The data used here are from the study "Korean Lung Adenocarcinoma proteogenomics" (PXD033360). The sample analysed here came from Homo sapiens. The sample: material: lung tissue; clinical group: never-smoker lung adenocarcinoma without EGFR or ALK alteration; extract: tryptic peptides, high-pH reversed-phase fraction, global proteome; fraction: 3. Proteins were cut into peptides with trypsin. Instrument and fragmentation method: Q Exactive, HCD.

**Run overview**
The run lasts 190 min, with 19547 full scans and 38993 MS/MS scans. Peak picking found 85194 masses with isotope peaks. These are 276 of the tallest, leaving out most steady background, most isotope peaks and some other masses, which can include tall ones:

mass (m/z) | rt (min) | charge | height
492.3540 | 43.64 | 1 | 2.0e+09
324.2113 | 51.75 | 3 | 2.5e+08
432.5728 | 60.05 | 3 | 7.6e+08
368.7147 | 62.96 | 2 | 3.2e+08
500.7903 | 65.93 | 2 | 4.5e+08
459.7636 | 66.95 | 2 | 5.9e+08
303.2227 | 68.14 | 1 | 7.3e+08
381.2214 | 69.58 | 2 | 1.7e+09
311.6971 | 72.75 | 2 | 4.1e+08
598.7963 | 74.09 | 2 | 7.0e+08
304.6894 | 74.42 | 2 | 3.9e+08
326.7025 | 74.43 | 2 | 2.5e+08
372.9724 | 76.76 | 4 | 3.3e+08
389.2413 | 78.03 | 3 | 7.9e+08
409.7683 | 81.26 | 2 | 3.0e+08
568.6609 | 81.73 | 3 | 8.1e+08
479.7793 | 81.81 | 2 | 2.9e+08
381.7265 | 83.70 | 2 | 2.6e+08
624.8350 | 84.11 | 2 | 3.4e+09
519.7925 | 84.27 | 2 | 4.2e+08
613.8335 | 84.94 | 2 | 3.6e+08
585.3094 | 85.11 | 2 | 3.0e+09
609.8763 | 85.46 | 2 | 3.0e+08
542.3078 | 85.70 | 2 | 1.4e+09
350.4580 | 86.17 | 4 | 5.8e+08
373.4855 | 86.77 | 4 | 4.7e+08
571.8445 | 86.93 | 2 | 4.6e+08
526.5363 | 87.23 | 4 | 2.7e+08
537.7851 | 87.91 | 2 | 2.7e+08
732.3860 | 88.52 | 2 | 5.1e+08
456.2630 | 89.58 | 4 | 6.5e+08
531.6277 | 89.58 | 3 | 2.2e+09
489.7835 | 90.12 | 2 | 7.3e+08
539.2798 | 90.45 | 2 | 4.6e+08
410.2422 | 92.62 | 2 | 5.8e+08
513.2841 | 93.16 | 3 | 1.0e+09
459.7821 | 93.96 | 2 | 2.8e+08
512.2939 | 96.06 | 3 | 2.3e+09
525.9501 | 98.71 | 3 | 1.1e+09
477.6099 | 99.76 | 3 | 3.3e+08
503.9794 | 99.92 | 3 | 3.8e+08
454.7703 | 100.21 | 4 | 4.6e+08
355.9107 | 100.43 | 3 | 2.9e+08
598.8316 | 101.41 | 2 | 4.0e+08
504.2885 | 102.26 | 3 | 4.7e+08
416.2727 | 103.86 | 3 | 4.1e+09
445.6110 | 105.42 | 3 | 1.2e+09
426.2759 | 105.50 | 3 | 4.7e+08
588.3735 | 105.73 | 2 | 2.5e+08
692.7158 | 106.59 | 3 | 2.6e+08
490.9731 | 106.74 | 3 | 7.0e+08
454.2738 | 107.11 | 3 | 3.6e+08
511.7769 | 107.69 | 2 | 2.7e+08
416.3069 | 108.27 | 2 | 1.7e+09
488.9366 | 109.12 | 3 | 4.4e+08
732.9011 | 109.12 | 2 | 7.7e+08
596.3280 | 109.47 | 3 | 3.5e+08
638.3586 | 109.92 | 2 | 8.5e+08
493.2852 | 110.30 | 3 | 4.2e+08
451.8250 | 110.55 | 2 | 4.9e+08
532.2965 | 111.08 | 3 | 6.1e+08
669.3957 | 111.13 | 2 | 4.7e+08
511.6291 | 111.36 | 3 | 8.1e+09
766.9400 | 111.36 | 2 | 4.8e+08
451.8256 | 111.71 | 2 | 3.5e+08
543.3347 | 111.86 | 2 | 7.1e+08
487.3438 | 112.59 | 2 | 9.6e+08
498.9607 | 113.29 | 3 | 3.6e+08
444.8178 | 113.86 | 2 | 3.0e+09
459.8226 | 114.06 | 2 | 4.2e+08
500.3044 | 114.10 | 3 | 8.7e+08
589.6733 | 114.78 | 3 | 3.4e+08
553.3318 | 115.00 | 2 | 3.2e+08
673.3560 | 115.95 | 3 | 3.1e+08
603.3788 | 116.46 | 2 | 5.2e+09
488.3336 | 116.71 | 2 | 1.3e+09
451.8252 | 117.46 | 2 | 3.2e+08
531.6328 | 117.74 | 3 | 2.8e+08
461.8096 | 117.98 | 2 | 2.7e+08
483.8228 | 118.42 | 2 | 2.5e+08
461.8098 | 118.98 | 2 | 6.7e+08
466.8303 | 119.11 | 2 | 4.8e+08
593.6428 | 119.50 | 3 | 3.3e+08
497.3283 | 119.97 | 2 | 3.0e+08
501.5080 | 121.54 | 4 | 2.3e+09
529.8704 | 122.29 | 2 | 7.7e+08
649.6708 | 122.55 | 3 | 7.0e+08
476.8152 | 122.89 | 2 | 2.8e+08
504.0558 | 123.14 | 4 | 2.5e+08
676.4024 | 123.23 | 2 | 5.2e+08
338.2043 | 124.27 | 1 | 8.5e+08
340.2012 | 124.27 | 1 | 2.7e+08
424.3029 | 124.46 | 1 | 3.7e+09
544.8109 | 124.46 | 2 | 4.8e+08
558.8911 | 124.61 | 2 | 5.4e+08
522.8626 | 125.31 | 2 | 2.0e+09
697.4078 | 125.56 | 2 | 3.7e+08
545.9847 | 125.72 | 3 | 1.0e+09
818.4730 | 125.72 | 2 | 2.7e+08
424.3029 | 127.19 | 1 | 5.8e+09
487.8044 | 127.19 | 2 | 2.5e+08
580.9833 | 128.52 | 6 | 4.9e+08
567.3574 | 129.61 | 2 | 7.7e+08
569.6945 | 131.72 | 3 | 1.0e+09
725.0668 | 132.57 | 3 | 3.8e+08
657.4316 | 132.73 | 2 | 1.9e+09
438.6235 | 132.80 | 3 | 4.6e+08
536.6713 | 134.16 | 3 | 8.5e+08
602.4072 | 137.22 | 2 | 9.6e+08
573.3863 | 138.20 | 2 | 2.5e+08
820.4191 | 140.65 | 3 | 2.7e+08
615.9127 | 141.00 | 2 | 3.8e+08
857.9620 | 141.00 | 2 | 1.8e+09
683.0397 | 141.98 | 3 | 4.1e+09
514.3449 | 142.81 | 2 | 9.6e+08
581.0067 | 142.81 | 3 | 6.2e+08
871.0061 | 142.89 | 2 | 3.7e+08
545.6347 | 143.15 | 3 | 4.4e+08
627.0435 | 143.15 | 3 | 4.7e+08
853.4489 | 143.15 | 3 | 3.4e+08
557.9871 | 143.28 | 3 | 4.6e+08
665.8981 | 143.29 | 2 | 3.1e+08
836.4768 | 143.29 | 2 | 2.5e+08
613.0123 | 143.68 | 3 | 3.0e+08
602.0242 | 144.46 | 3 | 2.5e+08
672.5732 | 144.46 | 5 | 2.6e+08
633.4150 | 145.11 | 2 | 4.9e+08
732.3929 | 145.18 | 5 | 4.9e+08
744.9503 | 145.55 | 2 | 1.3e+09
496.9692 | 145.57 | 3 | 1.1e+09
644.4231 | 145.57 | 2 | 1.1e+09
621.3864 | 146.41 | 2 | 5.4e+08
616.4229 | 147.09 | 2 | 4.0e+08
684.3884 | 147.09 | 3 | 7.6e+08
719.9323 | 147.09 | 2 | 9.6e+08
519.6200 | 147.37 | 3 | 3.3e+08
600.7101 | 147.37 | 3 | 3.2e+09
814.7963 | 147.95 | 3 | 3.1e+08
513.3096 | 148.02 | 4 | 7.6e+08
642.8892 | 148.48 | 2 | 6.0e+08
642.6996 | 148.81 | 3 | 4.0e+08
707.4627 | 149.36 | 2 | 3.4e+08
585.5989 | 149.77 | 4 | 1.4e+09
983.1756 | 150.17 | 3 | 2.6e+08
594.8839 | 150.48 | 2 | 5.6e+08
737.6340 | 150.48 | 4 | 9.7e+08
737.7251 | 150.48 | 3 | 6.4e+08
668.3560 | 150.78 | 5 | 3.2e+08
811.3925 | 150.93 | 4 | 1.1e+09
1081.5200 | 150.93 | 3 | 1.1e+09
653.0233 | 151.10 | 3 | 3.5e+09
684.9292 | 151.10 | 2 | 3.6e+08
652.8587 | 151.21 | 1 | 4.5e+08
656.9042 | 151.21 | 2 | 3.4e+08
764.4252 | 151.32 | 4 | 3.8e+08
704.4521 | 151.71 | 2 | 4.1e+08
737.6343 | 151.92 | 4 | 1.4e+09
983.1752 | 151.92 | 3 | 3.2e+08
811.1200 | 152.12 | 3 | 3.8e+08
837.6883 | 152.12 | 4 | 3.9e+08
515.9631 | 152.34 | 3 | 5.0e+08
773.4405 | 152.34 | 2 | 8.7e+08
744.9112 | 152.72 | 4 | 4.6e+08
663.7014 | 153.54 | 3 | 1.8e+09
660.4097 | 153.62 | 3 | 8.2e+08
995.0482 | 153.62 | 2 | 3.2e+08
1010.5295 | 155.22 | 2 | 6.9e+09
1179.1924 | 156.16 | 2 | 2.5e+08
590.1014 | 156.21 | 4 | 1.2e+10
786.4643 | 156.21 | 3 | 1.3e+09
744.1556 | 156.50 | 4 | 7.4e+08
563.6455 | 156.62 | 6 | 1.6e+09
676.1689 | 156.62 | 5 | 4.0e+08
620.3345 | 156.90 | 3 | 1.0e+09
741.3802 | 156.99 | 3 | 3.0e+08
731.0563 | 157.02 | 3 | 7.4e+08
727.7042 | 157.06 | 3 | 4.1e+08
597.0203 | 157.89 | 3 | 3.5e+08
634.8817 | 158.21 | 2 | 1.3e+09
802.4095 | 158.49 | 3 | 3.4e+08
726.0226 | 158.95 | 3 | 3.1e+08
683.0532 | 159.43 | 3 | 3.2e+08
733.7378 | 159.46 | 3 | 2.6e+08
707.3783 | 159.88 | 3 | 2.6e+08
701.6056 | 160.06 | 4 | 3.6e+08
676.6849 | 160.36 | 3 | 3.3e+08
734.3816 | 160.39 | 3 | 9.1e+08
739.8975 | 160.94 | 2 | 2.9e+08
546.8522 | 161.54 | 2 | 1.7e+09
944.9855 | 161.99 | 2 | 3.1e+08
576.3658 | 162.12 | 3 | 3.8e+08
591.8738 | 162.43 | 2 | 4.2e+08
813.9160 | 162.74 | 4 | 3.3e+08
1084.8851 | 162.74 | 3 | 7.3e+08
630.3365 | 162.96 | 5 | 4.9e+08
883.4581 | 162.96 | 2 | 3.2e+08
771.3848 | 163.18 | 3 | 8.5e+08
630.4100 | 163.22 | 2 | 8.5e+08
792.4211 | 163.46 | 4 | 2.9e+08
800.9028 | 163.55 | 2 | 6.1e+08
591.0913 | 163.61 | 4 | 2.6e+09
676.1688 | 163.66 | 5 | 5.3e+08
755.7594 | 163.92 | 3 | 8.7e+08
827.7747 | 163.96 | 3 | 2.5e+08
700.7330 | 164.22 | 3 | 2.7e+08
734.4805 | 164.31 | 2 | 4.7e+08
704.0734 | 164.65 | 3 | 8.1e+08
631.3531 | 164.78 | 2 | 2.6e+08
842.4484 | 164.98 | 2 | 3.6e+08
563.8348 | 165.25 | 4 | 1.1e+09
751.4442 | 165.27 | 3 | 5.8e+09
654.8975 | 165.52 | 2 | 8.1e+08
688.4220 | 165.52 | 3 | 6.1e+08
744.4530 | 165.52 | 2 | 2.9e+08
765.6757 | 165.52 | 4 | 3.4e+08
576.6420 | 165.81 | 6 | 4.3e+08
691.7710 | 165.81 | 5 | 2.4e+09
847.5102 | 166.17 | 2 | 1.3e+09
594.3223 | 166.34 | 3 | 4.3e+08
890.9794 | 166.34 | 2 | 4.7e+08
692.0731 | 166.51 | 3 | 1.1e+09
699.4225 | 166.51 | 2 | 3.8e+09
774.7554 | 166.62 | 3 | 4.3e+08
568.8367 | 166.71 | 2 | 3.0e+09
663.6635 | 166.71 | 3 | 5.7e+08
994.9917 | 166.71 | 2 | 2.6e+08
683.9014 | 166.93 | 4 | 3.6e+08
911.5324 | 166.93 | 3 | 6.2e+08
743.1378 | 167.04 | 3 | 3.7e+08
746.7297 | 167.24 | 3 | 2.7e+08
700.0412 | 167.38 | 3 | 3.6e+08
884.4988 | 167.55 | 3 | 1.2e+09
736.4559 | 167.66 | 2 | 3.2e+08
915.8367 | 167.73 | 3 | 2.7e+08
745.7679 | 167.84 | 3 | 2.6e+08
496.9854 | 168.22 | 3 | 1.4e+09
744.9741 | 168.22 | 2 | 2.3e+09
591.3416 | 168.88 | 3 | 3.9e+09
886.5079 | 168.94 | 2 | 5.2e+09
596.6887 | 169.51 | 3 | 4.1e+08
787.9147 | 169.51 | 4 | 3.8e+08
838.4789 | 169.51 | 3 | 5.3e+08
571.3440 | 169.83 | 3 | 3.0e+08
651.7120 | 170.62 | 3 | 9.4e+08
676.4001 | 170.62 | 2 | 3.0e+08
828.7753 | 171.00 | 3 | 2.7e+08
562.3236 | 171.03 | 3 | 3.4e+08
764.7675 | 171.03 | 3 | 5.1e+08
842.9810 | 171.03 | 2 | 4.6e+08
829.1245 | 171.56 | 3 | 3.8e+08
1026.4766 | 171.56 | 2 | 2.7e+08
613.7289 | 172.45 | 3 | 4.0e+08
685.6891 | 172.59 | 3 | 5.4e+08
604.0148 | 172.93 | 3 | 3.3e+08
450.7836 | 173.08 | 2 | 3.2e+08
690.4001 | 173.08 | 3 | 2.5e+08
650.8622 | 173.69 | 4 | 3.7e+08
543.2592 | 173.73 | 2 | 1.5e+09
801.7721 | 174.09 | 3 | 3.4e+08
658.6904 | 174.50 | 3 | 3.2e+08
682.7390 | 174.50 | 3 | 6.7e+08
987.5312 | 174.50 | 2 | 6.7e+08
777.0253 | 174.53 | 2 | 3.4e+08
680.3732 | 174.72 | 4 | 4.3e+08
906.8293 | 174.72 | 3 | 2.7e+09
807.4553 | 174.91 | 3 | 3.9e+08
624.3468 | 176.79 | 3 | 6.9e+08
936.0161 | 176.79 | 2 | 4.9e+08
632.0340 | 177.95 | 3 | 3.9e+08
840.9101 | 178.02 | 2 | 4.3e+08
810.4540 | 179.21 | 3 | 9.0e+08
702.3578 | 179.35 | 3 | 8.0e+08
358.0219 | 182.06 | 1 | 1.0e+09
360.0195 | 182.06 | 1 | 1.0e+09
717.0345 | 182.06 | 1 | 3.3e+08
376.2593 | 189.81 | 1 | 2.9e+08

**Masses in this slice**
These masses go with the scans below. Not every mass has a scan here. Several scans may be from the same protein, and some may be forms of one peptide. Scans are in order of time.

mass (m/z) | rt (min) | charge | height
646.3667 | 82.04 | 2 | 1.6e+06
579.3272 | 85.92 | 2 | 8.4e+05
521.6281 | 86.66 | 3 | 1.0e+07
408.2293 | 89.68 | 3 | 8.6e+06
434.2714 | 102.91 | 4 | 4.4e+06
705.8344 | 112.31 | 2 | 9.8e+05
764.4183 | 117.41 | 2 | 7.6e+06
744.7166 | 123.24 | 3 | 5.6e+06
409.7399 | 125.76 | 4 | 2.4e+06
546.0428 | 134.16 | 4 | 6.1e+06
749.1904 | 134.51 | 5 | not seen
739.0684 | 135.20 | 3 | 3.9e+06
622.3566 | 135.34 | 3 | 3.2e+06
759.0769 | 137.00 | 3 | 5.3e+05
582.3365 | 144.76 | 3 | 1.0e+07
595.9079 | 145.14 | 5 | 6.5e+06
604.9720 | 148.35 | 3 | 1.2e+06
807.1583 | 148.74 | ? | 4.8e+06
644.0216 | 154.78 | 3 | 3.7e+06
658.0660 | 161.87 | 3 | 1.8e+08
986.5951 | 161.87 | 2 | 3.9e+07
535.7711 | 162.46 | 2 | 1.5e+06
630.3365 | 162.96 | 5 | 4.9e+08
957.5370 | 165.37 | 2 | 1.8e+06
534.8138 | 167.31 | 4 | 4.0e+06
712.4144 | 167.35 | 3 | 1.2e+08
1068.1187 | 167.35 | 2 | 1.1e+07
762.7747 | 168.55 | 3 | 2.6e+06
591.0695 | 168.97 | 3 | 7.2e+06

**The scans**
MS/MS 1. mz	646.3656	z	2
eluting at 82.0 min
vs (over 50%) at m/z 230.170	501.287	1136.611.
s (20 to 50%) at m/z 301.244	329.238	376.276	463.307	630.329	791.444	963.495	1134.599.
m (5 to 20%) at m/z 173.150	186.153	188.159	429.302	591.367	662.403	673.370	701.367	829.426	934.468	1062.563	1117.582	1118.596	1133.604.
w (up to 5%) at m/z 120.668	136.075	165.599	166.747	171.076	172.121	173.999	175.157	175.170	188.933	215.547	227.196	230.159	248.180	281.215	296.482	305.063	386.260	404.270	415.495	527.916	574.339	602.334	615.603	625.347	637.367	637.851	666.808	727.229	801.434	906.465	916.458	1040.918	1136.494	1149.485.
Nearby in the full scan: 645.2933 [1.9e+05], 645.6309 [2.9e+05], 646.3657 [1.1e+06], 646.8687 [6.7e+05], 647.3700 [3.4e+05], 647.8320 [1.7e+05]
Labelled peaks:
376.276 → y1 +K[TMT6plex]
463.307 → y2 +S
591.367 → y3 +Q
662.403 → y4 +A
791.444 → y5 +E
906.465 → y6 +D
963.495 → y7 +G
329.238 → b1 +[TMT6plex]-V
386.260 → b2 +G
501.287 → b3 +D
630.329 → b4 +E
701.367 → b5 +A
829.426 → b6 +Q
916.458 → b7 +S
574.339 → y3-NH3
301.244 → a1
602.334 → a4
673.370 → a5
801.434 → a6
637.367 → parent-H2O^2
637.851 → parent-NH3^2
230.170 → tag ion
Candidate peptides:
  [TMT6plex]-VGDEAQSK[TMT6plex], 99%

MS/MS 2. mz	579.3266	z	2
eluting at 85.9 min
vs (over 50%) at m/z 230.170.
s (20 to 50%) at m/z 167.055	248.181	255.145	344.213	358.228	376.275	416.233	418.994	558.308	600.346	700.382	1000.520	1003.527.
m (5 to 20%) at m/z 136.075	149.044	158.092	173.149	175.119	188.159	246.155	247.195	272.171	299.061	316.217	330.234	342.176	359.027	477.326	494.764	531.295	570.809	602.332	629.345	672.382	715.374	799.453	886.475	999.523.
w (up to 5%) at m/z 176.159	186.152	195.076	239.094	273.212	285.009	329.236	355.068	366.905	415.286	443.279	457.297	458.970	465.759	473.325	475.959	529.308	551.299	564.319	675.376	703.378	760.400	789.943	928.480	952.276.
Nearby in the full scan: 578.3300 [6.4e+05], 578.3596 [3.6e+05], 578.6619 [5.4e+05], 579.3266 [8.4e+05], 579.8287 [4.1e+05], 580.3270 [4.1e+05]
Labelled peaks:
175.119 → y1 +R
272.171 → y2 +P
529.308 → y5 +AVS
600.346 → y6 +A
715.374 → y7 +D
344.213 → b1 +[TMT6plex]-N
443.279 → b2 +V
558.308 → b3 +D
629.345 → b4 +A
700.382 → b5 +A
799.453 → b6 +V
886.475 → b7 +S
158.092 → y1-NH3
255.145 → y2-NH3
342.176 → y3-NH3
316.217 → a1
415.286 → a2
672.382 → a5
570.809 → parent-NH3^2
230.170 → tag ion
Candidate peptides:
  [TMT6plex]-NVDAAVSPR, 99%

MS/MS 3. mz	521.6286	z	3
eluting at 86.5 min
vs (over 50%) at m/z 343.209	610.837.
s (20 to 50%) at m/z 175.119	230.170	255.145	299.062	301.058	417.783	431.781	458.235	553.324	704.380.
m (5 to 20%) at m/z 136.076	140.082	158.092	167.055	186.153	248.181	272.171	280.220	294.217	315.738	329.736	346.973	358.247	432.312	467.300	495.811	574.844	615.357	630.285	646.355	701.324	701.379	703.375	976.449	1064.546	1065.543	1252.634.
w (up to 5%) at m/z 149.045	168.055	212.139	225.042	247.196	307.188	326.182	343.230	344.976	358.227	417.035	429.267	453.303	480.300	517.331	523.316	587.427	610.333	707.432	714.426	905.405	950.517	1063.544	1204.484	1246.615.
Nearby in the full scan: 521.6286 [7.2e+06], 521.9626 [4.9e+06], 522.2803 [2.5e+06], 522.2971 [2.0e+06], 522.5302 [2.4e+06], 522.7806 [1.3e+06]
Labelled peaks:
175.119 → y1 +R
272.171 → y2 +P
343.209 → y3 +A
458.235 → y4 +D
630.285 → y6 +GD
701.324 → y7 +A
905.405 → y9 +GF
976.449 → y10 +A
587.427 → b1 +[TMT6plex]-K[TMT6plex]
294.217 → b1^2
329.736 → b2^2 +A
358.247 → b3^2 +G
431.781 → b4^2 +F
467.300 → b5^2 +A
495.811 → b6^2 +G
553.324 → b7^2 +D
610.837 → b8^2 +D
646.355 → b9^2 +A
158.092 → y1-NH3
255.145 → y2-NH3
326.182 → y3-NH3
230.170 → tag ion
Candidate peptides:
  [TMT6plex]-K[TMT6plex]AGFAGDDAPR, 99%

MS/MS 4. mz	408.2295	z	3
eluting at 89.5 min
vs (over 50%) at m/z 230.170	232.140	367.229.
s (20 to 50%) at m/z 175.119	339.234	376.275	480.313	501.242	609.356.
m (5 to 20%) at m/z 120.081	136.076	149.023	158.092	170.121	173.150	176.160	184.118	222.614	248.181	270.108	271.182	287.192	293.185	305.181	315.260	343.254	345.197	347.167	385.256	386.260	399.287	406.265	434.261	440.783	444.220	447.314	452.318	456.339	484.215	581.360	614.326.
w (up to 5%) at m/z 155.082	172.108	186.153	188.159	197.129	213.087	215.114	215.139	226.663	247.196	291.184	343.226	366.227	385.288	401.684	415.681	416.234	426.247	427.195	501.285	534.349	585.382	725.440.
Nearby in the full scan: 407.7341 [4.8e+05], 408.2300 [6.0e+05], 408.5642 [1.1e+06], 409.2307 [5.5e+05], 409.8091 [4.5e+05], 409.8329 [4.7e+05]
Labelled peaks:
175.119 → y1 +R
232.140 → y2 +G
347.167 → y3 +D
444.220 → y4 +P
222.614 → y4^2
501.242 → y5 +G
614.326 → y6 +I
367.229 → b1 +[TMT6plex]-H
184.118 → b1^2
480.313 → b2 +I
609.356 → b3 +E
305.181 → b3^2
158.092 → y1-NH3
215.114 → y2-NH3
427.195 → y4-NH3
484.215 → y5-NH3
339.234 → a1
452.318 → a2
581.360 → a3
155.082 → int. GP
213.087 → int. PD
270.108 → int. GPD
230.170 → tag ion
Candidate peptides:
  [TMT6plex]-HIEIGPDGR, 99%

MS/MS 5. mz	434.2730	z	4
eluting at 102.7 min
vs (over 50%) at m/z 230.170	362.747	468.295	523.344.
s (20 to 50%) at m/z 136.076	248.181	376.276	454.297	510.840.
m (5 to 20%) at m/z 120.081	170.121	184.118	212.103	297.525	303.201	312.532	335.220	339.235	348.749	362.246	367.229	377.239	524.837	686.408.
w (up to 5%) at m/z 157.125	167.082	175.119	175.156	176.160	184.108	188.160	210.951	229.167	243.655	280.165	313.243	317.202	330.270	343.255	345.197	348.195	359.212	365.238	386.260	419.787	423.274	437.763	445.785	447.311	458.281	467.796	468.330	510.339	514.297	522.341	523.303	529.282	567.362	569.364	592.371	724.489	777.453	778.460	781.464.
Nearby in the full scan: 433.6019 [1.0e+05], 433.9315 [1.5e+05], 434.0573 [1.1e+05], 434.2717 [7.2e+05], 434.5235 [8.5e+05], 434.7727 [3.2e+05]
Labelled peaks:
376.276 → y1 +K[TMT6plex]
523.344 → y2 +F
686.408 → y3 +Y
367.229 → b1 +[TMT6plex]-H
184.118 → b1^2
724.489 → b2 +K[TMT6plex]
362.747 → b2^2
468.295 → b4^2 +PN
312.532 → b4^3
524.837 → b5^2 +I
339.235 → a1
184.108 → int. PN-CO
212.103 → int. PN
569.364 → int. K[TMT6plex]PN
120.081 → immonium F
136.076 → immonium Y
230.170 → tag ion
Candidate peptides:
  [TMT6plex]-HK[TMT6plex]PNIYFK[TMT6plex], 99%

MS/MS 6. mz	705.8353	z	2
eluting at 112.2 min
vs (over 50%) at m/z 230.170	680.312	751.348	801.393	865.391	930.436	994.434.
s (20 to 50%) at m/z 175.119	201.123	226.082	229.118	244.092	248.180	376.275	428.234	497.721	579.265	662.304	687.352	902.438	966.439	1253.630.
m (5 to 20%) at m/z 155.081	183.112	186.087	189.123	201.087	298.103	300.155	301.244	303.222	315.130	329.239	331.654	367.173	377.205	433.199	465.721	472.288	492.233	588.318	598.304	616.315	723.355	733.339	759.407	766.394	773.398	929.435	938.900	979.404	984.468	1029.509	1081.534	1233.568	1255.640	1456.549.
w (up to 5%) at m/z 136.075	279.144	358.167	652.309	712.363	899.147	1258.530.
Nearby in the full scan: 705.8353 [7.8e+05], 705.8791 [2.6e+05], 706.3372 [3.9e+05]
Labelled peaks:
189.123 → y2 +AV
377.205 → b1 +[TMT6plex]-M[Oxidation]
492.233 → b2 +D
579.265 → b3 +S
680.312 → b4 +T
751.348 → b5 +A
865.391 → b6 +N
994.434 → b7 +E
300.155 → y3-H2O
428.234 → b2-CH4SO
616.315 → b4-CH4SO
662.304 → b4-H2O
687.352 → b5-CH4SO
733.339 → b5-H2O
801.393 → b6-CH4SO
930.436 → b7-CH4SO
1029.509 → b8-CH4SO
723.355 → a5
966.439 → a7
315.130 → int. ANE
230.170 → tag ion
Candidate peptides:
  [TMT6plex]-M[Oxidation]DSTANEVEAV, 99%

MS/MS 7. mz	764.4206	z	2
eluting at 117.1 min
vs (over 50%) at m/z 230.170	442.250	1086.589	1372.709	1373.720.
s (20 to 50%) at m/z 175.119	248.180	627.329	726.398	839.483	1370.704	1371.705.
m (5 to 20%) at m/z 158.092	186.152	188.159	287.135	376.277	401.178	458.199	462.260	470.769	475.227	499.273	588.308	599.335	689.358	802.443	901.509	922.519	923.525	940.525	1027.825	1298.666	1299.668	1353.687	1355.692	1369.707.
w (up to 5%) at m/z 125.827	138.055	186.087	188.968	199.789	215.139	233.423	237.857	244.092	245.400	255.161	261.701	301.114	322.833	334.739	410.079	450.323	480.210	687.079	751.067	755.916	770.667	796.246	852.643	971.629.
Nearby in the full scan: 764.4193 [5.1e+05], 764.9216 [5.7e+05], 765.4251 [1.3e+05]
Labelled peaks:
175.119 → y1 +R
475.227 → y4 +GNE
588.308 → y5 +I
689.358 → y6 +T
802.443 → y7 +I
901.509 → y8 +V
1086.589 → y10 +GQ
442.250 → b2 +[TMT6plex]-PD
499.273 → b3 +G
627.329 → b4 +Q
726.398 → b5 +V
839.483 → b6 +I
940.525 → b7 +T
158.092 → y1-NH3
287.135 → y2-NH3
401.178 → y3-NH3
458.199 → y4-NH3
922.519 → b7-H2O
599.335 → a4
186.087 → int. GQ
215.139 → int. IT
244.092 → int. NE
301.114 → int. DGQ
230.170 → tag ion
Candidate peptides:
  [TMT6plex]-PDGQVITIGNER, 99%

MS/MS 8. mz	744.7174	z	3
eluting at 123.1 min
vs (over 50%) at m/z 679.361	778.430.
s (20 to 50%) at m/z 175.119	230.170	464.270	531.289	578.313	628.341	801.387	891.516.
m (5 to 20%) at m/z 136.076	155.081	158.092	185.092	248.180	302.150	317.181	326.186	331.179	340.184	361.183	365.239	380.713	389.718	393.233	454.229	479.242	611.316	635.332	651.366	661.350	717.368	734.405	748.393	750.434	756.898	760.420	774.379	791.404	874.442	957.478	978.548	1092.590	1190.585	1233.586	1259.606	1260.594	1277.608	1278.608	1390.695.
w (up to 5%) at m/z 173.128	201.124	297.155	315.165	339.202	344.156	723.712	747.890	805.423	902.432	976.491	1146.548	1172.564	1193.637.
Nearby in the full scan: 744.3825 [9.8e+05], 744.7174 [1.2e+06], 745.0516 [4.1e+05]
Labelled peaks:
175.119 → y1 +R
361.183 → y3 +AD
531.289 → y5 +GI
628.341 → y6 +P
791.404 → y7 +Y
393.233 → b1 +[TMT6plex]-Y
464.270 → b2 +A
578.313 → b3 +N
679.361 → b4 +T
778.430 → b5 +V
891.516 → b6 +L
978.548 → b7 +S
1092.590 → b9 +GG
1193.637 → b10 +T
158.092 → y1-NH3
344.156 → y3-NH3
611.316 → y6-NH3
774.379 → y7-NH3
874.442 → y8-CH4SO
1190.585 → y12-CH4SO
1277.608 → y13-CH4SO
1390.695 → y14-CH4SO
661.350 → b4-H2O
760.420 → b5-H2O
365.239 → a1
651.366 → a4
750.434 → a5
155.081 → int. PG
173.128 → int. TV-CO
201.124 → int. TV
297.155 → int. NTV-H2O
315.165 → int. NTV
339.202 → int. PGIA
454.229 → int. PGIAD
136.076 → immonium Y
230.170 → tag ion
1278.608 → y13-CH4SO 13C
Candidate peptides:
  [TMT6plex]-YANTVLSGGTTM[Oxidation]YPGIADR, 90%

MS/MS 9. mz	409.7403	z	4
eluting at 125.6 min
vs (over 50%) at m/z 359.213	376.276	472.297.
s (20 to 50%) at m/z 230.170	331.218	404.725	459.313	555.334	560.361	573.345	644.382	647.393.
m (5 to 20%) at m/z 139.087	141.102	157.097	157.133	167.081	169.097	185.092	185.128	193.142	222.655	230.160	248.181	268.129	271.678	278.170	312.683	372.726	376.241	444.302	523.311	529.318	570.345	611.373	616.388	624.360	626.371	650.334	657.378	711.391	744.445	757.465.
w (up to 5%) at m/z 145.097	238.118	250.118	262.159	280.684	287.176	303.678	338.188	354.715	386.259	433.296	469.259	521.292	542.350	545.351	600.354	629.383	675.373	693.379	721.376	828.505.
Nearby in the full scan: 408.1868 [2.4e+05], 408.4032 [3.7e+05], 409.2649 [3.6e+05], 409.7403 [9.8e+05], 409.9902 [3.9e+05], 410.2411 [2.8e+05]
Labelled peaks:
376.276 → y1 +K[TMT6plex]
523.311 → y2 +M[Oxidation]
262.159 → y2^2
624.360 → y3 +T
312.683 → y3^2
711.391 → y4 +S
404.725 → y5^2 +P
359.213 → b1 +[TMT6plex]-E
472.297 → b2 +I
573.345 → b3 +T
644.382 → b4 +A
757.465 → b5 +L
828.505 → b6 +A
459.313 → y2-CH4SO
230.160 → y2-CH4SO^2
560.361 → y3-CH4SO
280.684 → y3-CH4SO^2
303.678 → y3-H2O^2
647.393 → y4-CH4SO
693.379 → y4-H2O
744.445 → y5-CH4SO
372.726 → y5-CH4SO^2
555.334 → b3-H2O
626.371 → b4-H2O
331.218 → a1
444.302 → a2
545.351 → a3
616.388 → a4
141.102 → int. AP-CO
157.097 → int. PS-CO
157.133 → int. AL-CO
167.081 → int. PS-H2O
169.097 → int. AP
185.092 → int. PS
185.128 → int. AL
230.170 → tag ion
Candidate peptides:
  [TMT6plex]-EITALAPSTM[Oxidation]K[TMT6plex], 99%

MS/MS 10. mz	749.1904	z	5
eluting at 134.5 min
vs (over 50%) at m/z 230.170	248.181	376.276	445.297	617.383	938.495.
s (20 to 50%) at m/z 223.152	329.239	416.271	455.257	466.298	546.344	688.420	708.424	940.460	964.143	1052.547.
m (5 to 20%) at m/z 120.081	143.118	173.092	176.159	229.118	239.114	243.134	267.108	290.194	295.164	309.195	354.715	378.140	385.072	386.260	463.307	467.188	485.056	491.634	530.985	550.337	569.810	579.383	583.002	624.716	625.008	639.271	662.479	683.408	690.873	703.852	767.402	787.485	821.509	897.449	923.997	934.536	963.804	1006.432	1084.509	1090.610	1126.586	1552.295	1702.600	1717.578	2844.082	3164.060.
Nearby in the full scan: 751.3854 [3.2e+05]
Labelled peaks:
376.276 → y1 +K[TMT6plex]
463.307 → y2 +S
329.239 → b1 +[TMT6plex]-V
466.298 → b2 +H
579.383 → b3 +I
290.194 → b3^2
708.424 → b4 +E
354.715 → b4^2
821.509 → b5 +I
1090.610 → b8 +GPD
938.495 → b16^2
1052.547 → b18^2 +VE
963.804 → b25^3
445.297 → y2-H2O
223.152 → y2-H2O^2
546.344 → y3-CH4SO
617.383 → y4-CH4SO
688.420 → y5-CH4SO
787.485 → y6-CH4SO
467.188 → int. HEEA
120.081 → immonium F
230.170 → tag ion
964.143 → b25^3 13C
Candidate peptides:
  [TMT6plex]-VHIEIGPDGRVTGEADVEFATHEEAVAAM[Oxidation]SK[TMT6plex] as its M+2 isotope, 90%

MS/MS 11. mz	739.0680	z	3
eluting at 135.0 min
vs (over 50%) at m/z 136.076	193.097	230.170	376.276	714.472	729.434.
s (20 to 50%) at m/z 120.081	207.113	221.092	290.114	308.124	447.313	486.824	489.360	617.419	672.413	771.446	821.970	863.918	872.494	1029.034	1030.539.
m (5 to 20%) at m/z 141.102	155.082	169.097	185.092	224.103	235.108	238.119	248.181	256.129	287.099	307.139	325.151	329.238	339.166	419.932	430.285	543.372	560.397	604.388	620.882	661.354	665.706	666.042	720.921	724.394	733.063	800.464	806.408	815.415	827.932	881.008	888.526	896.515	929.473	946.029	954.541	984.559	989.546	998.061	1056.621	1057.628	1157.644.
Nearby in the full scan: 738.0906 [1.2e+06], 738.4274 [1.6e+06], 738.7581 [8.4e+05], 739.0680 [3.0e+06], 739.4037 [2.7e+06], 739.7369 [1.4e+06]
Labelled peaks:
376.276 → y1 +K[TMT6plex]
489.360 → y2 +I
604.388 → y3 +D
430.285 → y5^2 +VR
486.824 → y6^2 +I
729.434 → y10^2
881.008 → y13^2 +TTT
954.541 → y14^2 +F
998.061 → y15^2 +S
665.706 → y15^3
221.092 → b2 +GY
308.124 → b3 +S
806.408 → b14^2
863.918 → b15^2 +D
620.882 → y8-NH3^2
720.921 → y10-NH3^2
771.446 → y11-NH3^2
821.970 → y12-NH3^2
872.494 → y13-NH3^2
946.029 → y14-NH3^2
989.546 → y15-NH3^2
290.114 → b3-H2O
193.097 → a2
733.063 → parent-H2O^3
207.113 → int. SF-CO
235.108 → int. SF
120.081 → immonium F
136.076 → immonium Y
230.170 → tag ion
666.042 → y15^3 13C
Candidate peptides:
  GYSFTTTAEREIVRDIK[TMT6plex], 99%

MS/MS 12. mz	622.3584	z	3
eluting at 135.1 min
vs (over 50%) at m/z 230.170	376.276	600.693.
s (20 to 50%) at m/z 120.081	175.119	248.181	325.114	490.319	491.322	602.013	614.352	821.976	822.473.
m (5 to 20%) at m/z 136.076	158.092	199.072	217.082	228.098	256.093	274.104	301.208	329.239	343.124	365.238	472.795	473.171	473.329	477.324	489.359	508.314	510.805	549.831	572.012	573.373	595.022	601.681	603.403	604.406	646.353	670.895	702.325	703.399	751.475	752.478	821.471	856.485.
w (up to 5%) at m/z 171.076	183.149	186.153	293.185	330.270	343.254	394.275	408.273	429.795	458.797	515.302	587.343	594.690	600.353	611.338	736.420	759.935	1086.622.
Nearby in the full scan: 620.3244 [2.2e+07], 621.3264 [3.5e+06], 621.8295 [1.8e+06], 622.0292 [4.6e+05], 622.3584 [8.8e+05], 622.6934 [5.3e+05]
Labelled peaks:
175.119 → y1 +R
573.373 → y5
329.239 → b1 +[TMT6plex]-V
408.273 → b3^2 +K[TMT6plex]E
472.795 → b4^2 +E
508.314 → b5^2 +A
646.353 → b7^2 +M[Oxidation]E
158.092 → y1-NH3
856.485 → y8-CH4SO
600.693 → parent-CH4SO^3
230.170 → tag ion
Candidate peptides:
  [TMT6plex]-VK[TMT6plex]EEAM[Oxidation]EILTAR as its M+1 isotope, 65%

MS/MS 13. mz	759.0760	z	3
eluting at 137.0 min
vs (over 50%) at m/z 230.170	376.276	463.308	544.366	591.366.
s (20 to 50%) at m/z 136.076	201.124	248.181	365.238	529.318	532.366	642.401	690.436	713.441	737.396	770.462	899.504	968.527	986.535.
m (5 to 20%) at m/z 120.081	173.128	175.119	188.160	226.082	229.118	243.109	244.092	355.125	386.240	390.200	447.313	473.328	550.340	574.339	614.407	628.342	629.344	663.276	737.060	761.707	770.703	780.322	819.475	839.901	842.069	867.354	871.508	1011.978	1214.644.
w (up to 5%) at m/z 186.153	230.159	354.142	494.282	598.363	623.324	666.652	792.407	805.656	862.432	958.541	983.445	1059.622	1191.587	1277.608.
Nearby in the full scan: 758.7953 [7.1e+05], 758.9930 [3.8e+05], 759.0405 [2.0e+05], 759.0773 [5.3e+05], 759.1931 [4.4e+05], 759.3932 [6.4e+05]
Labelled peaks:
376.276 → y1 +K[TMT6plex]
463.308 → y2 +S
591.366 → y3 +Q
690.436 → y4 +V
819.475 → y5 +E
529.318 → b3 +[TMT6plex]-LGE
642.401 → b4 +L
713.441 → b5 +A
770.462 → b6 +G
899.504 → b7 +E
986.535 → b8 +S
1214.644 → b10 +VE
574.339 → y3-NH3
968.527 → b8-H2O
614.407 → a4
871.508 → a7
958.541 → a8
230.170 → tag ion
Candidate peptides:
  [TMT6plex]-LGELAGESVENQEVQSK[TMT6plex], 99%

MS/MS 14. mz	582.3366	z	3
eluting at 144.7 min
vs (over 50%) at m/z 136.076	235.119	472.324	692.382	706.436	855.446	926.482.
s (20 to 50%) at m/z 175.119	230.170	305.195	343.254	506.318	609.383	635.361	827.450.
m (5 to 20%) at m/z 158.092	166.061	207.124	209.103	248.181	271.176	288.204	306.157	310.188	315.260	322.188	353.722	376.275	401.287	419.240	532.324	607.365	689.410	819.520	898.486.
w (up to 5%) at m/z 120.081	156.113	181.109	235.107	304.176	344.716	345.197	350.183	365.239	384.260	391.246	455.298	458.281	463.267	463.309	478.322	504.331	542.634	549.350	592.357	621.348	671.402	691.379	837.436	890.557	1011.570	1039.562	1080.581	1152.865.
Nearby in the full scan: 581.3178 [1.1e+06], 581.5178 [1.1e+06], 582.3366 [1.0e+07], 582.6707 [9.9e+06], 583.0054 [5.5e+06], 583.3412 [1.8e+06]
Labelled peaks:
175.119 → y1 +R
288.204 → y2 +L
401.287 → y3 +I
472.324 → y4 +A
609.383 → y5 +H
305.195 → y5^2
706.436 → y6 +P
353.722 → y6^2
819.520 → y7 +L
890.557 → y8 +A
343.254 → b1 +[TMT6plex]-I
506.318 → b2 +Y
635.361 → b3 +E
692.382 → b4 +G
855.446 → b5 +Y
926.482 → b6 +A
1039.562 → b7 +L
158.092 → y1-NH3
271.176 → y2-NH3
384.260 → y3-NH3
455.298 → y4-NH3
592.357 → y5-NH3
689.410 → y6-NH3
837.436 → b5-H2O
315.260 → a1
478.322 → a2
607.365 → a3
827.450 → a5
898.486 → a6
1011.570 → a7
181.109 → int. HA-CO
207.124 → int. PH-CO
209.103 → int. HA
235.107 → int. YA
235.119 → int. PH
306.157 → int. PHA
322.188 → int. HAI
419.240 → int. ALPH
532.324 → int. PHAIL
136.076 → immonium Y
230.170 → tag ion
Candidate peptides:
  [TMT6plex]-IYEGYALPHAILR, 99%

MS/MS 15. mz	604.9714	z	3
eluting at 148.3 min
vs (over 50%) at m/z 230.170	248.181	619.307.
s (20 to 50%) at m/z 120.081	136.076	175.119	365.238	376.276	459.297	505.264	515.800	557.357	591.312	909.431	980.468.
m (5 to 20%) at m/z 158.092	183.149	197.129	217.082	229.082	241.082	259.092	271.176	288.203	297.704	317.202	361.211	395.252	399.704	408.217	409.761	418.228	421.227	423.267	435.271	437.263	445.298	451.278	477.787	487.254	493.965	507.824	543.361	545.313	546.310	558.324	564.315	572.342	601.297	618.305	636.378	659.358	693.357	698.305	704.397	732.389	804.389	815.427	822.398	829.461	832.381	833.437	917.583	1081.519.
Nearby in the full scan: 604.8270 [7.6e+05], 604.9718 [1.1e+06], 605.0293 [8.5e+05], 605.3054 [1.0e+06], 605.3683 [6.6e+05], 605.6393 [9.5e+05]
Labelled peaks:
175.119 → y1 +R
288.203 → y2 +L
435.271 → y3 +F
564.315 → y4 +E
693.357 → y5 +E
822.398 → y6 +E
909.431 → y7 +S
980.468 → y8 +A
1081.519 → y9 +T
361.211 → b1 +[TMT6plex]-M
418.228 → b2 +G
505.264 → b3 +S
619.307 → b4 +N
732.389 → b5 +L
833.437 → b6 +T
158.092 → y1-NH3
271.176 → y2-NH3
804.389 → y6-H2O
487.254 → b3-H2O
601.297 → b4-H2O
815.427 → b6-H2O
591.312 → a4
704.397 → a5
217.082 → int. SE
241.082 → int. EE-H2O
259.092 → int. EE
120.081 → immonium F
230.170 → tag ion
Candidate peptides:
  [TMT6plex]-MGSNLTASEEEFLR, 99%

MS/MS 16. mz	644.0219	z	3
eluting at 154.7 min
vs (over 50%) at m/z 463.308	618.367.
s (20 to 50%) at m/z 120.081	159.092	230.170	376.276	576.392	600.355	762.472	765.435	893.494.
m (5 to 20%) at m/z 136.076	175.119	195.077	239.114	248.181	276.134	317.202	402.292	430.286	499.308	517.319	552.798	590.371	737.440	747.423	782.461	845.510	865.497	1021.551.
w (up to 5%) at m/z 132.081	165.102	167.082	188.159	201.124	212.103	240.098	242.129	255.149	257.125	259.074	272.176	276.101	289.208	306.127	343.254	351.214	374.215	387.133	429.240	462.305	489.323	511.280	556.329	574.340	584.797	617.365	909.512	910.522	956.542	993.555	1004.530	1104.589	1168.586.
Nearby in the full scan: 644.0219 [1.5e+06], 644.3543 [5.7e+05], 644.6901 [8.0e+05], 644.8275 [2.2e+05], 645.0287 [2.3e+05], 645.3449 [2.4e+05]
Labelled peaks:
376.276 → y1 +K[TMT6plex]
463.308 → y2 +S
576.392 → y3 +I
762.472 → y4 +W
909.512 → y5 +M[Oxidation]
317.202 → b1 +[TMT6plex]-S
430.286 → b2 +L
517.319 → b3 +S
618.367 → b4 +T
765.435 → b5 +F
893.494 → b6 +Q
1021.551 → b7 +Q
1168.586 → b8 +M[Oxidation]
845.510 → y5-CH4SO
499.308 → b3-H2O
600.355 → b4-H2O
747.423 → b5-H2O
1004.530 → b7-NH3
1104.589 → b8-CH4SO
289.208 → a1
402.292 → a2
489.323 → a3
590.371 → a4
737.440 → a5
865.497 → a6
993.555 → a7
201.124 → int. LS
257.125 → int. QQ
276.101 → int. QM[Oxidation]
276.134 → int. FQ
120.081 → immonium F
159.092 → immonium W
230.170 → tag ion
Candidate peptides:
  [TMT6plex]-SLSTFQQM[Oxidation]WISK[TMT6plex], 99%

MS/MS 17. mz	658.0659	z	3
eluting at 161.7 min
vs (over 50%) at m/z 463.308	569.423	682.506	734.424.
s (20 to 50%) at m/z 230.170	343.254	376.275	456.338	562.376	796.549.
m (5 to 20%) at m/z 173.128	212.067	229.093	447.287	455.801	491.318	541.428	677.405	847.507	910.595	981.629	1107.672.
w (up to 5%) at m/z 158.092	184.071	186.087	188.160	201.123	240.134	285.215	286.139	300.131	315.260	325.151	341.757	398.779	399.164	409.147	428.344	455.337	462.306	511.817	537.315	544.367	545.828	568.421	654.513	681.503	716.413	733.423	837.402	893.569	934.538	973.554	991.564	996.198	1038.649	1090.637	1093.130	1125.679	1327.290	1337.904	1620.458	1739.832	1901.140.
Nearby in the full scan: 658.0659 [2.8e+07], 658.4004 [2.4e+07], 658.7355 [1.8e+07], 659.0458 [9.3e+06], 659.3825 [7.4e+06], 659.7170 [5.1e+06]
Labelled peaks:
376.275 → y1 +K[TMT6plex]
463.308 → y2 +S
562.376 → y3 +V
677.405 → y4 +D
734.424 → y5 +G
847.507 → y6 +L
934.538 → y7 +S
991.564 → y8 +G
343.254 → b1 +[TMT6plex]-L
456.338 → b2 +L
569.423 → b3 +L
682.506 → b4 +I
796.549 → b5 +N
910.595 → b6 +N
981.629 → b7 +A
1038.649 → b8 +G
1125.679 → b9 +S
544.367 → y3-H2O
716.413 → y5-H2O
973.554 → y8-H2O
893.569 → b6-NH3
1107.672 → b9-H2O
315.260 → a1
428.344 → a2
541.428 → a3
654.513 → a4
158.092 → int. NA-CO
173.128 → int. SL-CO
186.087 → int. NA
201.123 → int. SL
229.093 → int. NN
286.139 → int. LGD
300.131 → int. NNA
230.170 → tag ion
Candidate peptides:
  [TMT6plex]-LLLINNAGSLGDVSK[TMT6plex], 99%

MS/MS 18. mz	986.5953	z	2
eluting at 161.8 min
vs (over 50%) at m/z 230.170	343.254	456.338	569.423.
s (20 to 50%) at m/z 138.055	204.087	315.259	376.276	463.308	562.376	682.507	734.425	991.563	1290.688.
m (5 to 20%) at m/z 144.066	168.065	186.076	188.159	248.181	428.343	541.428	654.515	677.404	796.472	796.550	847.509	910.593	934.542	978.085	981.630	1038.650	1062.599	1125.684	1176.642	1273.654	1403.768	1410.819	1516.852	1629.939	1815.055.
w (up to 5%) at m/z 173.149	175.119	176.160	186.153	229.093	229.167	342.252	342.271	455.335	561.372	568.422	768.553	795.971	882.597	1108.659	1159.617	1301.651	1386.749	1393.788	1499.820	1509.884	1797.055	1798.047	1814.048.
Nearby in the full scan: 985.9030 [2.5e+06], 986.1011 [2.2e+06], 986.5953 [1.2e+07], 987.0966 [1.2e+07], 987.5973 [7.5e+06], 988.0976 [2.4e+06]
Same neutral mass as scan 17, in a different charge state and at about the same time. The peaks in common include scan 17's y1, y2, y3, y4, y5, y6, y7 and y8.
Labelled peaks:
376.276 → y1 +K[TMT6plex]
463.308 → y2 +S
562.376 → y3 +V
677.404 → y4 +D
734.425 → y5 +G
847.509 → y6 +L
934.542 → y7 +S
991.563 → y8 +G
1062.599 → y9 +A
1176.642 → y10 +N
1290.688 → y11 +N
1403.768 → y12 +I
1516.852 → y13 +L
1629.939 → y14 +L
343.254 → b1 +[TMT6plex]-L
456.338 → b2 +L
569.423 → b3 +L
682.507 → b4 +I
796.550 → b5 +N
910.593 → b6 +N
981.630 → b7 +A
1038.650 → b8 +G
1125.684 → b9 +S
1410.819 → b12 +LGD
1509.884 → b13 +V
1159.617 → y10-NH3
1273.654 → y11-NH3
1386.749 → y12-NH3
1499.820 → y13-NH3
1108.659 → b9-NH3
1393.788 → b12-NH3
315.259 → a1
428.343 → a2
541.428 → a3
654.515 → a4
768.553 → a5
882.597 → a6
978.085 → parent-NH3^2
229.093 → int. NN
230.170 → tag ion
Candidate peptides:
  [TMT6plex]-LLLINNAGSLGDVSK[TMT6plex], 99%

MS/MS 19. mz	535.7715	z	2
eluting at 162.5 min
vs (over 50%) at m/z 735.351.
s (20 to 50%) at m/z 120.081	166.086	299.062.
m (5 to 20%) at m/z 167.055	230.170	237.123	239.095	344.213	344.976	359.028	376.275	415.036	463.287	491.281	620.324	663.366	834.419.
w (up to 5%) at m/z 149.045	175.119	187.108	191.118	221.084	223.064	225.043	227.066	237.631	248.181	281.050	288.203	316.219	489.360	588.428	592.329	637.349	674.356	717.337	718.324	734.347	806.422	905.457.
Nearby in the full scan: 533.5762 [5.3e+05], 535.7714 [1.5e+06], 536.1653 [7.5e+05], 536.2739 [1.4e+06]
Labelled peaks:
166.086 → y1 +F
237.123 → y2 +A
344.213 → b1 +[TMT6plex]-N
491.281 → b2 +F
620.324 → b3 +E
735.351 → b4 +D
834.419 → b5 +V
905.457 → b6 +A
717.337 → b4-H2O
718.324 → b4-NH3
316.219 → a1
463.287 → a2
592.329 → a3
806.422 → a5
120.081 → immonium F
230.170 → tag ion
Candidate peptides:
  [TMT6plex]-NFEDVAF, 99%

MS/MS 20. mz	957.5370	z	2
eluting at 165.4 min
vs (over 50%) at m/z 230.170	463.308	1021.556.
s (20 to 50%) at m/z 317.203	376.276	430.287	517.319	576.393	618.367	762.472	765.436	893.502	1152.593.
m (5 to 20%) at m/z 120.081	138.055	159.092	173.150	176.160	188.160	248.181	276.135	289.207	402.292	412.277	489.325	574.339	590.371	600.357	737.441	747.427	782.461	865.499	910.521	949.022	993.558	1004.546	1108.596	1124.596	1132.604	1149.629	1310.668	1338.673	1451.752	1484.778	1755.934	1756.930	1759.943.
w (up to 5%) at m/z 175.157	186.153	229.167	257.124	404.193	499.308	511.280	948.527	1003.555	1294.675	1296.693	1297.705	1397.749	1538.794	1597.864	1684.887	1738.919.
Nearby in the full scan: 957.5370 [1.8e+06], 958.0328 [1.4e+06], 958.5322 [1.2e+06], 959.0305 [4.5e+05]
Against scan 16, this peptide measures about 15.98 Da lighter. The peaks in common include scan 16's b4, b5, b6, b7, y1, y2, y3 and y4. Shifted by that mass: that scan's b8 to 1152.593.
Labelled peaks:
376.276 → y1 +K[TMT6plex]
463.308 → y2 +S
576.393 → y3 +I
762.472 → y4 +W
1149.629 → y7 +QQM
1296.693 → y8 +F
1397.749 → y9 +T
1484.778 → y10 +S
1597.864 → y11 +L
317.203 → b1 +[TMT6plex]-S
430.287 → b2 +L
517.319 → b3 +S
618.367 → b4 +T
765.436 → b5 +F
893.502 → b6 +Q
1021.556 → b7 +Q
1152.593 → b8 +M
1338.673 → b9 +W
1451.752 → b10 +I
1538.794 → b11 +S
1004.546 → y6-NH3
1132.604 → y7-NH3
412.277 → b2-H2O
499.308 → b3-H2O
600.357 → b4-H2O
747.427 → b5-H2O
289.207 → a1
402.292 → a2
489.325 → a3
590.371 → a4
737.441 → a5
865.499 → a6
993.558 → a7
1124.596 → a8
948.527 → parent-H2O^2
949.022 → parent-NH3^2
257.124 → int. QQ
276.135 → int. FQ
404.193 → int. FQQ
120.081 → immonium F
159.092 → immonium W
230.170 → tag ion
1297.705 → y8 13C
Candidate peptides:
  [TMT6plex]-SLSTFQQMWISK[TMT6plex], 90%

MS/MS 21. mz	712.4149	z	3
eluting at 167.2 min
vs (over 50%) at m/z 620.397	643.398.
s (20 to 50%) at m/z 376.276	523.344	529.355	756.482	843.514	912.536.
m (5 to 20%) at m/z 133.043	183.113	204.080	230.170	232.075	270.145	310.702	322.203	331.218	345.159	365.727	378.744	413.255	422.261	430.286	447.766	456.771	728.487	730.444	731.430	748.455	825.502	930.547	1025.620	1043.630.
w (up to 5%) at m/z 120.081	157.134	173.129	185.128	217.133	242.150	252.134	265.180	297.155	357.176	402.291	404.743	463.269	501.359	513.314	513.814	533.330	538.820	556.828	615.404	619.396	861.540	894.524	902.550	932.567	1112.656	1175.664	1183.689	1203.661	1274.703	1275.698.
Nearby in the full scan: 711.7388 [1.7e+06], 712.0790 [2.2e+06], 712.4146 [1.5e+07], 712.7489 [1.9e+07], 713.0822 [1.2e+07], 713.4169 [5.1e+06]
Labelled peaks:
376.276 → y1 +K[TMT6plex]
523.344 → y2 +F
620.397 → y3 +P
310.702 → y3^2
748.455 → y4 +Q
861.540 → y5 +L
331.218 → b1 +[TMT6plex]-T
430.286 → b2 +V
529.355 → b3 +V
643.398 → b4 +N
756.482 → b5 +I
843.514 → b6 +S
930.547 → b7 +S
1043.630 → b8 +L
1203.661 → b9 +C[Carbamidomethyl]
1274.703 → b10 +A
730.444 → y4-H2O
731.430 → y4-NH3
1275.698 → y9-NH3
825.502 → b6-H2O
912.536 → b7-H2O
1025.620 → b8-H2O
402.291 → a2
501.359 → a3
615.404 → a4
728.487 → a5
902.550 → a7
1175.664 → a9
157.134 → int. AL-CO
185.128 → int. AL
204.080 → int. C[Carbamidomethyl]A-CO
232.075 → int. C[Carbamidomethyl]A
242.150 → int. LQ
345.159 → int. LC[Carbamidomethyl]A
120.081 → immonium F
133.043 → immonium C(cam)
230.170 → tag ion
Candidate peptides:
  [TMT6plex]-TVVNISSLC[Carbamidomethyl]ALQPFK[TMT6plex], 99%

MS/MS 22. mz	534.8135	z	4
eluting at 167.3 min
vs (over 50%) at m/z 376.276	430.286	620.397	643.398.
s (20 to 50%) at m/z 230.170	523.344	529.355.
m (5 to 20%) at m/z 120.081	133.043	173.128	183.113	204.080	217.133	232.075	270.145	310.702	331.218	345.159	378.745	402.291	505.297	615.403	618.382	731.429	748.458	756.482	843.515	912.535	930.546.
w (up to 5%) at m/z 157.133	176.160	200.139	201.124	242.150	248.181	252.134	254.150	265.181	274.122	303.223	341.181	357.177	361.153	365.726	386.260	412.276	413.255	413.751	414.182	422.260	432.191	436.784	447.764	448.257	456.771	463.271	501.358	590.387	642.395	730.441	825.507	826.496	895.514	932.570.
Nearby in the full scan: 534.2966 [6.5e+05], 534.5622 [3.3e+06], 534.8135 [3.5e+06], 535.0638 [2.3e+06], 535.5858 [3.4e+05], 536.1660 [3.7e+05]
Labelled peaks:
376.276 → y1 +K[TMT6plex]
523.344 → y2 +F
620.397 → y3 +P
310.702 → y3^2
748.458 → y4 +Q
932.570 → y6 +AL
331.218 → b1 +[TMT6plex]-T
430.286 → b2 +V
529.355 → b3 +V
643.398 → b4 +N
756.482 → b5 +I
843.515 → b6 +S
930.546 → b7 +S
730.441 → y4-H2O
731.429 → y4-NH3
412.276 → b2-H2O
825.507 → b6-H2O
912.535 → b7-H2O
303.223 → a1
402.291 → a2
501.358 → a3
615.403 → a4
173.128 → int. IS-CO
183.113 → int. IS-H2O
201.124 → int. IS
204.080 → int. C[Carbamidomethyl]A-CO
232.075 → int. C[Carbamidomethyl]A
242.150 → int. LQ
274.122 → int. LC[Carbamidomethyl]
345.159 → int. LC[Carbamidomethyl]A
361.153 → int. SLC[Carbamidomethyl]
432.191 → int. SLC[Carbamidomethyl]A
120.081 → immonium F
133.043 → immonium C(cam)
230.170 → tag ion
Candidate peptides:
  [TMT6plex]-TVVNISSLC[Carbamidomethyl]ALQPFK[TMT6plex] as its M+1 isotope, 99%

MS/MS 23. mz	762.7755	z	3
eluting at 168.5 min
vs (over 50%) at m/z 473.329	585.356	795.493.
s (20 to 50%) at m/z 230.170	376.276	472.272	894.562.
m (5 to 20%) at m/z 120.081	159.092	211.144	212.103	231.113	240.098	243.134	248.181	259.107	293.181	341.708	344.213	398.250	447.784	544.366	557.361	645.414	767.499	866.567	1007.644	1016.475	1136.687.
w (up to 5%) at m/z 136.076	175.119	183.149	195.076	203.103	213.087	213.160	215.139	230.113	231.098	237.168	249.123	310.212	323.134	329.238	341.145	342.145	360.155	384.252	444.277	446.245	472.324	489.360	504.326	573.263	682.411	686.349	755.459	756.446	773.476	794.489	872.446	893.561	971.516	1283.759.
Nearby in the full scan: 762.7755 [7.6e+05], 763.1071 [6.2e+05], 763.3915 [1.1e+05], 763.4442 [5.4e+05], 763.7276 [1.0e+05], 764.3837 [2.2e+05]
Labelled peaks:
376.276 → y1 +K[TMT6plex]
473.329 → y2 +P
237.168 → y2^2
544.366 → y3 +A
645.414 → y4 +T
773.476 → y5 +Q
344.213 → b1 +[TMT6plex]-N
472.272 → b2 +Q
585.356 → b3 +L
682.411 → b4 +P
795.493 → b5 +L
894.562 → b6 +V
1007.644 → b7 +I
1136.687 → b8 +E
1283.759 → b9 +F
755.459 → y5-H2O
756.446 → y5-NH3
444.277 → a2
557.361 → a3
767.499 → a5
866.567 → a6
183.149 → int. LP-CO
203.103 → int. TE-CO
211.144 → int. LP
212.103 → int. QT-H2O
213.087 → int. TE-H2O
213.160 → int. LV
215.139 → int. IE-CO
230.113 → int. QT
231.098 → int. TE
231.113 → int. FT-H2O
243.134 → int. IE
249.123 → int. FT
310.212 → int. PLV
120.081 → immonium F
230.170 → tag ion
Candidate peptides:
  [TMT6plex]-NQLPLVIEFTEQTAPK[TMT6plex], 99%

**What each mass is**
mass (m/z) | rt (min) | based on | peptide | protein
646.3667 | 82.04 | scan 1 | [TMT6plex]-VGDEAQSK[TMT6plex] | ACTB (or a close relative)
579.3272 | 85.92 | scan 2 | [TMT6plex]-NVDAAVSPR | SPEN
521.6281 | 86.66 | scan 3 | [TMT6plex]-K[TMT6plex]AGFAGDDAPR | ACTB (or a close relative)
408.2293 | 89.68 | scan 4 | [TMT6plex]-HIEIGPDGR | HNRNPF (or a close relative)
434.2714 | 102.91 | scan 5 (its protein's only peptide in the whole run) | [TMT6plex]-HK[TMT6plex]PNIYFK[TMT6plex] | DRG2 (rests on one peptide)
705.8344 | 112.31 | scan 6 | [TMT6plex]-M[Oxidation]DSTANEVEAV | P4HB
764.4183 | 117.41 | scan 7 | [TMT6plex]-PDGQVITIGNER | ACTB (or a close relative)
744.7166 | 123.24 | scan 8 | [TMT6plex]-YANTVLSGGTTM[Oxidation]YPGIADR | ACTB (or a close relative)
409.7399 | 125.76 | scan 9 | [TMT6plex]-EITALAPSTM[Oxidation]K[TMT6plex] | ACTB (or a close relative)
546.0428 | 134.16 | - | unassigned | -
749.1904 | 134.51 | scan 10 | [TMT6plex]-VHIEIGPDGRVTGEADVEFATHEEAVAAM[Oxidation]SK[TMT6plex] as its M+2 isotope | HNRNPF
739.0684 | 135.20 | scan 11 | GYSFTTTAEREIVRDIK[TMT6plex] | ACTB (or a close relative)
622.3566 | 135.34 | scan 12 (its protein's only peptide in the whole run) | [TMT6plex]-VK[TMT6plex]EEAM[Oxidation]EILTAR as its M+1 isotope (uncertain) | SPATS2L, if the peptide is right (rests on one peptide)
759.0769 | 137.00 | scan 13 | [TMT6plex]-LGELAGESVENQEVQSK[TMT6plex] | SPEN
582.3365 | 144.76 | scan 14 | [TMT6plex]-IYEGYALPHAILR | ACTB (or a close relative)
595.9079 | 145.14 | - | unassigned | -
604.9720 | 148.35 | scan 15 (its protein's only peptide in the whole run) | [TMT6plex]-MGSNLTASEEEFLR | CTNNBIP1 (rests on one peptide)
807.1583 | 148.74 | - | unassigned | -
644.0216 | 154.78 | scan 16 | [TMT6plex]-SLSTFQQM[Oxidation]WISK[TMT6plex] | ACTB (or a close relative)
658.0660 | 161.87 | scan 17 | [TMT6plex]-LLLINNAGSLGDVSK[TMT6plex] | SPR
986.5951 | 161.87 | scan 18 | [TMT6plex]-LLLINNAGSLGDVSK[TMT6plex] | SPR
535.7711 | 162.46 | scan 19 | [TMT6plex]-NFEDVAF | P4HB
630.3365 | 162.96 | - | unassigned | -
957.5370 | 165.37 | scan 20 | [TMT6plex]-SLSTFQQMWISK[TMT6plex] | ACTB (or a close relative)
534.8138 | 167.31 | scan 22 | [TMT6plex]-TVVNISSLC[Carbamidomethyl]ALQPFK[TMT6plex] as its M+1 isotope | SPR
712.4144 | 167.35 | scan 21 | [TMT6plex]-TVVNISSLC[Carbamidomethyl]ALQPFK[TMT6plex] | SPR
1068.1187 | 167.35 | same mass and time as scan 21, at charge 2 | [TMT6plex]-TVVNISSLC[Carbamidomethyl]ALQPFK[TMT6plex] | SPR
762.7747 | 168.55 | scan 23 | [TMT6plex]-NQLPLVIEFTEQTAPK[TMT6plex] | P4HB
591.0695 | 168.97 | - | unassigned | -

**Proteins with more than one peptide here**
- Scans 1, 3, 7, 8, 9, 11, 14, 16 and 20: 8 peptides of Actin, cytoplasmic 1 (ACTB, P60709). These scans cover residues 18-28, 54-61, 165-177, 197-213, 243-254, 294-312, 316-326 and 348-359 of its 375 residues. Each could also come from a close relative.
- Scans 2 and 13: 2 peptides of Msx2-interacting protein (SPEN, Q96T58). These scans cover residues 1088-1104 and 2095-2103 of its 3664 residues.
- Scans 4 and 10: 2 peptides of Heterogeneous nuclear ribonucleoprotein F (HNRNPF, P52597). These scans cover residues 317-347 of its 415 residues. 1 of the peptides could also come from a close relative.
- Scans 6, 19 and 23: 3 peptides of Protein disulfide-isomerase (P4HB, P07237). These scans cover residues 232-247, 376-382 and 425-435 of its 508 residues.
- Scans 17, 18, 21 and 22: 2 peptides of Sepiapterin reductase (SPR, P35270). These scans cover residues 95-109 and 151-165 of its 261 residues.